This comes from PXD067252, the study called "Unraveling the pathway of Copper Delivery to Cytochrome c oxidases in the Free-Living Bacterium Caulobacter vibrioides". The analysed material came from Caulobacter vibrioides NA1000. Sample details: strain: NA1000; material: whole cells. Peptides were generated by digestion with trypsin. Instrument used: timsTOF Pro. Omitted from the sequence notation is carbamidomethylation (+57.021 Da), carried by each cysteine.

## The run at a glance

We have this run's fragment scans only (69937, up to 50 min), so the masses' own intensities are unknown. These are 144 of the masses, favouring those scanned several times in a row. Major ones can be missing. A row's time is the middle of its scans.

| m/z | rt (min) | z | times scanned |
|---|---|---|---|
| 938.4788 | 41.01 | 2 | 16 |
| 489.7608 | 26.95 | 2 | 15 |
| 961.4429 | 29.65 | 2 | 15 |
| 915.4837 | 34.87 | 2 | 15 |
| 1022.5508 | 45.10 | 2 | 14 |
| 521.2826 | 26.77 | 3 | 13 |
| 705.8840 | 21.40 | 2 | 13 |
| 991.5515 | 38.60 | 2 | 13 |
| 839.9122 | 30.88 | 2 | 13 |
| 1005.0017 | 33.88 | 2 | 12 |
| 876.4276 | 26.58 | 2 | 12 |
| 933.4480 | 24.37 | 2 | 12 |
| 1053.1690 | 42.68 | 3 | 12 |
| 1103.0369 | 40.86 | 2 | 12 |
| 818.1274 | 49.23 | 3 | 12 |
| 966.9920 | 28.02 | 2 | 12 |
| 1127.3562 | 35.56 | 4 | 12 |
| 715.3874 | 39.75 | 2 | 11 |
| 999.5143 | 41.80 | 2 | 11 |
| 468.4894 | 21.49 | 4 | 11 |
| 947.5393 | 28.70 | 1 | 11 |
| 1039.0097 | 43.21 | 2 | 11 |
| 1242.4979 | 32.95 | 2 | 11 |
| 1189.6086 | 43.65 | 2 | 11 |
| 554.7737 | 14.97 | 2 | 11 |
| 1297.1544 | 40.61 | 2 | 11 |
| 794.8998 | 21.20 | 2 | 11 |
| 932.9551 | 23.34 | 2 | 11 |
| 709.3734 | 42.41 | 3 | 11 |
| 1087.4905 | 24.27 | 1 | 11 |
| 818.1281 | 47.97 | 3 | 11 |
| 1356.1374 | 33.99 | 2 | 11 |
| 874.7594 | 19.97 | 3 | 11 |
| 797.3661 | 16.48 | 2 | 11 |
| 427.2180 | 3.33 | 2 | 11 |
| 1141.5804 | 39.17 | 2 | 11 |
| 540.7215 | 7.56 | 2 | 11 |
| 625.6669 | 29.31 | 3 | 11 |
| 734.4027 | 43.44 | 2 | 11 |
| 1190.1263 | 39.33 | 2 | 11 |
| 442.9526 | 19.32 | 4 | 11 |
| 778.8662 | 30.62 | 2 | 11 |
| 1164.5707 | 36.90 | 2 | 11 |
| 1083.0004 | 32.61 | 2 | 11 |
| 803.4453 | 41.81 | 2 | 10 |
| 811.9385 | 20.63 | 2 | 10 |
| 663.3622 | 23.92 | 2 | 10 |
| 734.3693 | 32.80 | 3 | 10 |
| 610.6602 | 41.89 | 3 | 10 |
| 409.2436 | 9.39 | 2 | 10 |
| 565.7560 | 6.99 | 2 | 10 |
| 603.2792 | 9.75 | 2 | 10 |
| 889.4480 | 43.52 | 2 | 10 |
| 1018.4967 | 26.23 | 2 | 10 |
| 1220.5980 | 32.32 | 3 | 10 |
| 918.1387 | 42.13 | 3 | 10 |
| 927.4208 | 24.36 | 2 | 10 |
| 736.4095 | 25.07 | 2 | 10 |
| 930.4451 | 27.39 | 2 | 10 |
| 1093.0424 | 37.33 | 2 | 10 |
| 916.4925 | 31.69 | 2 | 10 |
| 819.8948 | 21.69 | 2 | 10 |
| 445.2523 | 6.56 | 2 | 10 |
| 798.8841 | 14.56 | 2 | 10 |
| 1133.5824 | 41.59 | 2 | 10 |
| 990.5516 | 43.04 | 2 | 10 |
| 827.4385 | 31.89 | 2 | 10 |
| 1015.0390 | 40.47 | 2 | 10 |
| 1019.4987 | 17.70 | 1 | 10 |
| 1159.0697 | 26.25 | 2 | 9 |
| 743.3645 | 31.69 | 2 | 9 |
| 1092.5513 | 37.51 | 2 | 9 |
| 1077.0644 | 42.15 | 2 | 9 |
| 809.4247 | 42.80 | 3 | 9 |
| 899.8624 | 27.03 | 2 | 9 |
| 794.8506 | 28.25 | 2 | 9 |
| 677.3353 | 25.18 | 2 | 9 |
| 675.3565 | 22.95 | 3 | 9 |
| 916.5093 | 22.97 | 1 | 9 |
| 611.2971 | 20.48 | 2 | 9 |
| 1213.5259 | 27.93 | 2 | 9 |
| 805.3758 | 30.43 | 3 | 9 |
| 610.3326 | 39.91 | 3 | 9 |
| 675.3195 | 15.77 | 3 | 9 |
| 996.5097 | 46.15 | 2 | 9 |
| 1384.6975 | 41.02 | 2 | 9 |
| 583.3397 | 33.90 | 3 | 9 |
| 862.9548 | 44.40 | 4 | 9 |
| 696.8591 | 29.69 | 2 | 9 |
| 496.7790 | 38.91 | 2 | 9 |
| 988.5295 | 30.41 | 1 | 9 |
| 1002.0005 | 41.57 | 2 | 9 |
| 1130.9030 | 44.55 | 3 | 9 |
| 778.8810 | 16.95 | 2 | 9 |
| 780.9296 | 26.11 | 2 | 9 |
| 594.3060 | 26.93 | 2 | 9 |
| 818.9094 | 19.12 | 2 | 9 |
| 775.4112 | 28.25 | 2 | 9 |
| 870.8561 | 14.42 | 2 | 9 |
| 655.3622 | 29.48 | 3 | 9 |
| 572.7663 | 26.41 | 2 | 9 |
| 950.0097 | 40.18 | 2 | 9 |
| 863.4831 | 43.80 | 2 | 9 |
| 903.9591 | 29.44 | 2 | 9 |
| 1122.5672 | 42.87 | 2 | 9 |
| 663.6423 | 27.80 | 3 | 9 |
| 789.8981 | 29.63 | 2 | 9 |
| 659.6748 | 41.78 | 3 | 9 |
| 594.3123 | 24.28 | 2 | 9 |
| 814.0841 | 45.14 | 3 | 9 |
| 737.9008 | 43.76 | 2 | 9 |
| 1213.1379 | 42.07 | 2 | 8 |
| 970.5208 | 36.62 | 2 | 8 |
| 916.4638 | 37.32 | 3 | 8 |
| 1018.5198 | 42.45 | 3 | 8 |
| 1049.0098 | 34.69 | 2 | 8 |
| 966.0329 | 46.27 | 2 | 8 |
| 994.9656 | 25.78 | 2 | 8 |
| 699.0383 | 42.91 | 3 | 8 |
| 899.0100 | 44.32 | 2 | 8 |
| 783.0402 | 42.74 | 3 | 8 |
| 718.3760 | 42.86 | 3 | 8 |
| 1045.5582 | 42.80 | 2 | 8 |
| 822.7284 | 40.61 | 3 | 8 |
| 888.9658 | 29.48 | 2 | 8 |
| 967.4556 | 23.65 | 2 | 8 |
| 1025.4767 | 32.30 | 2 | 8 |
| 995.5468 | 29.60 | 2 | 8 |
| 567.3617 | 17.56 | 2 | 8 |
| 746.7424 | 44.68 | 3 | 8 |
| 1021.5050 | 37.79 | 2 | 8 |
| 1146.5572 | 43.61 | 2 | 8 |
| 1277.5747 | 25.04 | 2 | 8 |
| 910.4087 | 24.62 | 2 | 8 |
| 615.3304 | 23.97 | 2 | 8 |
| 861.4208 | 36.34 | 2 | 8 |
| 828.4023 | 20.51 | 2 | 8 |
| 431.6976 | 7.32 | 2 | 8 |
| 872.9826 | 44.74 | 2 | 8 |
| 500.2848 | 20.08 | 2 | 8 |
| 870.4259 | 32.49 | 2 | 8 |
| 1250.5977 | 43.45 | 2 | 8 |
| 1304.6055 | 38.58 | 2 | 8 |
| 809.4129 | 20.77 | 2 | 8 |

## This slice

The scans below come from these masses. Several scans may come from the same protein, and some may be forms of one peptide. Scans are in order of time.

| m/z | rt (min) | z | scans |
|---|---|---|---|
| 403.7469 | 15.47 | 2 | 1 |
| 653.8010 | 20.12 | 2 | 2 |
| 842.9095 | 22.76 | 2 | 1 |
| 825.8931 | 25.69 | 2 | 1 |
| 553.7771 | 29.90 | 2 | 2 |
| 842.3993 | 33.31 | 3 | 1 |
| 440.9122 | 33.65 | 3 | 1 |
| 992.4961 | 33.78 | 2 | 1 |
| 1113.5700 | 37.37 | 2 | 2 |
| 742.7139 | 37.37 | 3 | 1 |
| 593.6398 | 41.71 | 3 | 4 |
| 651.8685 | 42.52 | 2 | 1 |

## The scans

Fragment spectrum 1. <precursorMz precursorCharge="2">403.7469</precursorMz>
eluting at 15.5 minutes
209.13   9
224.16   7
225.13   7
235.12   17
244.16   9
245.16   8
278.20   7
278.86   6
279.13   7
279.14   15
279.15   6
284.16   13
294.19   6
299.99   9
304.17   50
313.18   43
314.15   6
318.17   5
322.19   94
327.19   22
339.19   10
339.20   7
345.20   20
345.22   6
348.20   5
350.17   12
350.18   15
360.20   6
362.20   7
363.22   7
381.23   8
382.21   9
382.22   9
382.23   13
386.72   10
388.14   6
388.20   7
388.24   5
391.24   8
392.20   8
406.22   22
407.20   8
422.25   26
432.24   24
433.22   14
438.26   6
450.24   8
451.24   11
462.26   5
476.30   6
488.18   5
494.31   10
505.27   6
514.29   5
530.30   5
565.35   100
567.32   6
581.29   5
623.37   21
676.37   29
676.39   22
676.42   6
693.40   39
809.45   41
Peak annotations: y2+ at 244.16, b3+ at 313.18, int. LHP at 348.20, int. QALH at 450.24, y4+ at 494.31, y5+ at 565.35, y6-NH3+ at 676.37, y6+ at 693.40
Peptide: LQALHPK (confidence 0.90)

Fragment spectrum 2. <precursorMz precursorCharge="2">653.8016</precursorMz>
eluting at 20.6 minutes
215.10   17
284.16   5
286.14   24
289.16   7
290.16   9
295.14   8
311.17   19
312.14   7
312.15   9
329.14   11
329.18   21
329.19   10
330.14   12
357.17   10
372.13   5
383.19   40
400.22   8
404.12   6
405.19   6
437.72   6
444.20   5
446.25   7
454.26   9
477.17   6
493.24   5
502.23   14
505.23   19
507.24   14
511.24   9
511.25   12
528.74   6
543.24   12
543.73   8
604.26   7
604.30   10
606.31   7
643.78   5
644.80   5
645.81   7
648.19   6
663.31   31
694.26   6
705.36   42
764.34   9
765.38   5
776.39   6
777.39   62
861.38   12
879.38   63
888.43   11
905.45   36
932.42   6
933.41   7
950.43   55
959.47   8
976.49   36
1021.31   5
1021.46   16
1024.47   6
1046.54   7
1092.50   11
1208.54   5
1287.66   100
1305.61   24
Peak annotations: b2+ at 215.10, b3+ at 286.14, int. DAAA at 329.14, a4+ at 329.18, b4+ at 357.17, int. GCDA at 404.12, y4+ at 446.25, y10-H2O++ at 502.23, y10++ at 511.24, b6+ at 543.24, y12++ at 604.26, prec-H2O++ at 644.80, y6+ at 663.31, y8-H2O+ at 861.38, y8+ at 879.38, y9-H2O+ at 932.42, y9-NH3+ at 933.41, y9+ at 950.43, y10+ at 1021.46, y11+ at 1092.50
Peptide: VDAAADTGCDAIK (confidence 0.99)

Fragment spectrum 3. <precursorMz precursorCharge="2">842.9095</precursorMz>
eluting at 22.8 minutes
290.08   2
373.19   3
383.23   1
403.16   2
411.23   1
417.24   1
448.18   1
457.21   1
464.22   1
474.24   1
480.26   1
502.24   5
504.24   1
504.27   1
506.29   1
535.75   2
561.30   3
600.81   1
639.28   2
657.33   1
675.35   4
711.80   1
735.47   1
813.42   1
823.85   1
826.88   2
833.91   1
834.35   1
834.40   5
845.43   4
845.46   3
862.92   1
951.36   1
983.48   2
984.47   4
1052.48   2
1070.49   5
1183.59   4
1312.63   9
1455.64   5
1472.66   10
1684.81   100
Peak annotations: b3+ at 373.19, int. ICE at 403.16, y3+ at 417.24, a4+ at 474.24, b4+ at 502.24, y10++ at 535.75, y5+ at 561.30, y6-H2O+ at 657.33, y6+ at 675.35, prec-H2O++ at 833.91, prec-NH3++ at 834.40, y9+ at 983.48, y10-H2O+ at 1052.48, y10+ at 1070.49, y11+ at 1183.59, y12+ at 1312.63, y13-NH3+ at 1455.64, y13+ at 1472.66, prec+ at 1684.81
Peptide: VICELSGNHNGSLER (confidence 0.99)

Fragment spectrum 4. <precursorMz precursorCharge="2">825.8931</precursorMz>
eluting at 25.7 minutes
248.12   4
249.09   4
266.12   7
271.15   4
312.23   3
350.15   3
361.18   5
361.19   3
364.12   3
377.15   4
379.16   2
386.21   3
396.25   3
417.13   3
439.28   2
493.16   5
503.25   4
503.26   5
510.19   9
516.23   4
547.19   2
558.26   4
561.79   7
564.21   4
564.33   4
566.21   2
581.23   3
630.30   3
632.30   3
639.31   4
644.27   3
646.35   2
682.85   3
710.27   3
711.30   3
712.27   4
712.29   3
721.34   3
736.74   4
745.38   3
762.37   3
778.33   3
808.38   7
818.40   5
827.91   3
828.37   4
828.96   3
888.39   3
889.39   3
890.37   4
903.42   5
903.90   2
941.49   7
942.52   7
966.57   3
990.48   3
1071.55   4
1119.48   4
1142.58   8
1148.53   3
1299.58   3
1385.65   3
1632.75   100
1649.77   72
Peak annotations: b2-H2O+ at 248.12, b2-NH3+ at 249.09, b2+ at 266.12, y3+ at 361.19, b3-H2O+ at 377.15, b4-NH3+ at 493.16, y5+ at 503.26, b4+ at 510.19, b5-NH3+ at 564.21, b5+ at 581.23, y6+ at 632.30, b6+ at 710.27, y7+ at 745.38, b8-H2O+ at 888.39, b8-H2O+ 13C at 889.39, y9+ at 941.49, b10+ at 1148.53, y13+ at 1385.65
Peptide: QHEDAEPVIEAAADR (confidence 0.99)

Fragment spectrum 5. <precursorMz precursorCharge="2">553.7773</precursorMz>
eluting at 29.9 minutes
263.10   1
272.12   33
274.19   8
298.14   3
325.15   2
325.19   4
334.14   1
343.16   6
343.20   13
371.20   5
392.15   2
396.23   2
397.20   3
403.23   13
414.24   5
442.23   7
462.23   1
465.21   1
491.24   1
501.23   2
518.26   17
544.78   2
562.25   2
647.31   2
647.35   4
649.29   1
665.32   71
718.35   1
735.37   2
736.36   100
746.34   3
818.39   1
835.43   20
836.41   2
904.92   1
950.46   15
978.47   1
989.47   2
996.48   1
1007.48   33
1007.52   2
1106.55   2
Peak annotations: int. FD at 263.10, b3+ at 272.12, y2+ at 274.19, int. GDVA at 343.16, a4+ at 343.20, b4+ at 371.20, int. FDE at 392.15, y3+ at 403.23, a5+ at 414.24, b5+ at 442.23, y4-NH3+ at 501.23, y4+ at 518.26, prec-H2O++ at 544.78, y5-H2O+ at 647.31, y5+ at 665.32, y6-H2O+ at 718.35, y6+ at 736.36, y7-NH3+ at 818.39, y7+ at 835.43, y8+ at 950.46, y9-H2O+ at 989.47, y9+ at 1007.48, prec+ at 1106.55
Peptide: VGDVAFDEVR (confidence 0.99)

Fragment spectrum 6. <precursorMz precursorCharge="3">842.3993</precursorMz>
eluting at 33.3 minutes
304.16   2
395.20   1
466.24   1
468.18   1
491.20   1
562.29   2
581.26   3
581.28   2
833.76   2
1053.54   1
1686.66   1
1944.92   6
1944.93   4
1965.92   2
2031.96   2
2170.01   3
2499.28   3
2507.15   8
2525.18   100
Peak annotations: y2+ at 304.16, b6+ at 581.26, b10+ at 1053.54, y17+ at 1944.93, y18+ at 2031.96, prec+ at 2525.18
Peptide: IGADHSPYVICELSGNHNGSLER (confidence 0.60)

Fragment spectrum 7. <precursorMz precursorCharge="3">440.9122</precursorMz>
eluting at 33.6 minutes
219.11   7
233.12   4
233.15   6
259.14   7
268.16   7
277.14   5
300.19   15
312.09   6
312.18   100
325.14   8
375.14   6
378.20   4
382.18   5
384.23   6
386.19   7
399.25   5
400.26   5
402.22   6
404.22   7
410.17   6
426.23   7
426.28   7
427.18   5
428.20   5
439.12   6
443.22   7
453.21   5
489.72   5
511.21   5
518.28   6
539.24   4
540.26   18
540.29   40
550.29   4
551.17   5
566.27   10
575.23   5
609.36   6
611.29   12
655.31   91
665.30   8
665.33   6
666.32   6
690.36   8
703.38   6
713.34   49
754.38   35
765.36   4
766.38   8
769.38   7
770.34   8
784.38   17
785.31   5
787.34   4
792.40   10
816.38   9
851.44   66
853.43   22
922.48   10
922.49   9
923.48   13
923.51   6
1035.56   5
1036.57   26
Peak annotations: b3-H2O+ at 268.16, int. SVI at 300.19, y2+ at 312.18, b4+ at 399.25, y3-NH3+ at 410.17, y7++ at 426.23, int. VDLD at 443.22, y9++ at 518.28, int. PVDLD at 540.26, y4+ at 540.29, y5+ at 655.31, y6+ at 754.38, y7+ at 851.44, y8+ at 922.48, y9+ at 1035.56
Peptide: VSVIAPVDLDHR (confidence 0.99)

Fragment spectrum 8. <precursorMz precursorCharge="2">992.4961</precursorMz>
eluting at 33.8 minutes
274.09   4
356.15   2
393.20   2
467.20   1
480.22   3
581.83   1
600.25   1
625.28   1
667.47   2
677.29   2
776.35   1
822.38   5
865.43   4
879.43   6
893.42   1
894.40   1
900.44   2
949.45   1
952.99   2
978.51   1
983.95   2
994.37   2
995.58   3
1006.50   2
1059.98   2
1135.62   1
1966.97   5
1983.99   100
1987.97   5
Peak annotations: y4+ at 480.22, b12++ at 581.83, y8+ at 822.38, b9+ at 879.43, y9+ at 893.42, y18++ at 900.44, b10+ at 978.51, y10+ at 1006.50, prec+ at 1983.99
Peptide: AIASGHNDLVIAGGVESMSR (confidence 0.90)

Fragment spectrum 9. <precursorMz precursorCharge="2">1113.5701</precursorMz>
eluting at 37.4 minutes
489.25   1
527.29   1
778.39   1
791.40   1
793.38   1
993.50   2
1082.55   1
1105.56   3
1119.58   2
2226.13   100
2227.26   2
Peak annotations: y6+ at 791.40, b7+ at 793.38, prec+ at 2226.13
Peptide: IQTYTADTITLDVDRPEFK (confidence 0.60)

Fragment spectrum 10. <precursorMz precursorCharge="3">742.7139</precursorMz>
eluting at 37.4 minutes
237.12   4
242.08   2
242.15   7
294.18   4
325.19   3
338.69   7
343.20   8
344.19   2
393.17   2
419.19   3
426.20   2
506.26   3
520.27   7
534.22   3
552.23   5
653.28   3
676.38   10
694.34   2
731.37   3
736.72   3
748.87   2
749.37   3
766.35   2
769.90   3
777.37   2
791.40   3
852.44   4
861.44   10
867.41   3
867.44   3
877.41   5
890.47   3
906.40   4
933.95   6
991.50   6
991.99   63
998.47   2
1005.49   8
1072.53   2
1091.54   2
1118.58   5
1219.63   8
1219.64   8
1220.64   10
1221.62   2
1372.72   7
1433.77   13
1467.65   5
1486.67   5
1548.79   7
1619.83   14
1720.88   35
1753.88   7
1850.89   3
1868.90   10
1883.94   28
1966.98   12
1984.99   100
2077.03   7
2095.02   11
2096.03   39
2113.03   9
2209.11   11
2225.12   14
Peak annotations: b2+ at 242.15, y2+ at 294.18, b3-H2O+ at 325.19, y5++ at 338.69, b3+ at 343.20, int. QTY at 393.17, b4+ at 506.26, y4+ at 520.27, y5+ at 676.38, y6+ at 791.40, y7+ at 890.47, y16-NH3++ at 933.95, y8+ at 1005.49, b10-NH3+ at 1091.54, y9+ at 1118.58, y10+ at 1219.63, y10+ 13C at 1220.64, y12+ at 1433.77, y13+ at 1548.79, y14+ at 1619.83, y15+ at 1720.88, y16+ at 1883.94, y17-H2O+ at 1966.98, y17+ at 1984.99, y18-H2O+ at 2095.02, y18-NH3+ at 2096.03, y18+ at 2113.03
Peptide: IQTYTADTITLDVDRPEFK (confidence 0.99)

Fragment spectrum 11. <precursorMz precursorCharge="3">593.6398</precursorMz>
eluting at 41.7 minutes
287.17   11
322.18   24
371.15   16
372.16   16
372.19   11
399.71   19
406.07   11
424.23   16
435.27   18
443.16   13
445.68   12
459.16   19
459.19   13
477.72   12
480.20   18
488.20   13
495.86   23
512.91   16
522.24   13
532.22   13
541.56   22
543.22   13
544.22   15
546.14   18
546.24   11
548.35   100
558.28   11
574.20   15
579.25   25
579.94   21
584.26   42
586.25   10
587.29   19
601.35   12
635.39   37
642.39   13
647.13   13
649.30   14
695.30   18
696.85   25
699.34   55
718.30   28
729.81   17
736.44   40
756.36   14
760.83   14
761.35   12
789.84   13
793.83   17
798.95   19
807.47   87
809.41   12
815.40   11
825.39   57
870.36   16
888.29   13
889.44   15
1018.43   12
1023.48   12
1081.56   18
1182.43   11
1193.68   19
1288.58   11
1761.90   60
Peak annotations: y2+ at 322.18, b3+ at 372.16, y3+ at 435.27, b9-H2O++ at 477.72, b10++ at 522.24, y4+ at 548.35, b5+ at 586.25, y5+ at 635.39, b6+ at 699.34, y6+ at 736.44, b7+ at 756.36, y7+ at 807.47, b8-H2O+ at 825.39
Peptide: AHYDVLGSEATSLLFR (confidence 0.99)

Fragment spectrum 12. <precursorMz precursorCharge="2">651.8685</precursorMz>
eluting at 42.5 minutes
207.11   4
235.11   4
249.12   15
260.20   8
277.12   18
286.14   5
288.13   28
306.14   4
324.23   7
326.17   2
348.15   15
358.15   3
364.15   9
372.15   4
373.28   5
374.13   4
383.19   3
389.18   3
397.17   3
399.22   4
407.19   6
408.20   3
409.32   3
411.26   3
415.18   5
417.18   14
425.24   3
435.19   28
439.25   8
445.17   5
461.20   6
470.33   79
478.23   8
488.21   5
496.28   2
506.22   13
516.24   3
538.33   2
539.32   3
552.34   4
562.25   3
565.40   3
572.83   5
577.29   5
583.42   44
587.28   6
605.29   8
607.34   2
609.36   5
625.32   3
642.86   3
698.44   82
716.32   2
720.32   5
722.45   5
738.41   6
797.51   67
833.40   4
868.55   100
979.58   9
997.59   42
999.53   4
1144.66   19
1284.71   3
Peak annotations: int. SF-CO at 207.11, int. SF at 235.11, int. FE-CO at 249.12, y2+ at 260.20, int. FE at 277.12, int. AVD at 286.14, b3-H2O+ at 288.13, b3+ at 306.14, int. LPL at 324.23, int. DLP at 326.17, int. FEA at 348.15, int. SFE at 364.15, y3+ at 373.28, int. AVDL at 399.22, a4+ at 407.19, int. EAVD at 415.18, b4-H2O+ at 417.18, int. VDLP at 425.24, b4+ at 435.19, int. DLPL at 439.25, y4+ at 470.33, a5+ at 478.23, b5-H2O+ at 488.21, b5+ at 506.22, y10++ at 572.83, a6+ at 577.29, y5+ at 583.42, b6-H2O+ at 587.28, b6+ at 605.29, y11-H2O++ at 607.34, prec-H2O++ at 642.86, y6+ at 698.44, b7+ at 720.32, y7+ at 797.51, b8+ at 833.40, y8+ at 868.55, y9-H2O+ at 979.58, y9+ at 997.59, y10+ at 1144.66
Peptide: ASFEAVDLPLIK (confidence 0.99)

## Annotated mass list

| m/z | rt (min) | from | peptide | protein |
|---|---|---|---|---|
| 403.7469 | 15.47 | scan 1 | LQALHPK | Dihydrofolate synthase/folylpolyglutamate synthase (A0A0H3CDY1) |
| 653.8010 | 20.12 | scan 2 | VDAAADTGCDAIK | NeuB-family N-acetylneuraminate synthase (A0A0H3CBW2) |
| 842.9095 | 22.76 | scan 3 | VICELSGNHNGSLER | NeuB-family N-acetylneuraminate synthase (A0A0H3CBW2) |
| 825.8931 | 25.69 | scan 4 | QHEDAEPVIEAAADR | Dihydrofolate synthase/folylpolyglutamate synthase (A0A0H3CDY1) |
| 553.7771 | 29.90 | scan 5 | VGDVAFDEVR | folD |
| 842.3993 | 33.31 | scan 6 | IGADHSPYVICELSGNHNGSLER (uncertain) | NeuB-family N-acetylneuraminate synthase (A0A0H3CBW2), if the peptide is right |
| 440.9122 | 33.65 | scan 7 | VSVIAPVDLDHR | Dihydrofolate synthase/folylpolyglutamate synthase (A0A0H3CDY1) |
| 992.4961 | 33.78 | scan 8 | AIASGHNDLVIAGGVESMSR | 3-oxoadipyl-CoA thiolase (A0A0H3C9X2) |
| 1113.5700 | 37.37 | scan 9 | IQTYTADTITLDVDRPEFK (uncertain) | NeuB-family N-acetylneuraminate synthase (A0A0H3CBW2), if the peptide is right |
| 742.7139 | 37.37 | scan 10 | IQTYTADTITLDVDRPEFK | NeuB-family N-acetylneuraminate synthase (A0A0H3CBW2) |
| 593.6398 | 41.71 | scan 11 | AHYDVLGSEATSLLFR | NeuB-family N-acetylneuraminate synthase (A0A0H3CBW2) |
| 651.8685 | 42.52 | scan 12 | ASFEAVDLPLIK | NeuB-family N-acetylneuraminate synthase (A0A0H3CBW2) |

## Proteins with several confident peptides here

- Scans 1, 4 and 7: 3 peptides of Dihydrofolate synthase/folylpolyglutamate synthase (CCNA_03655, A0A0H3CDY1). These scans cover residues 15-21, 159-170 and 199-213 of its 437 residues.
- Scans 2, 3, 10, 11 and 12: 5 peptides of NeuB-family N-acetylneuraminate synthase (CCNA_02961, A0A0H3CBW2). These scans cover residues 27-41, 46-77, 140-151 and 283-298 of its 356 residues. Scans 6 and 9 may belong here too.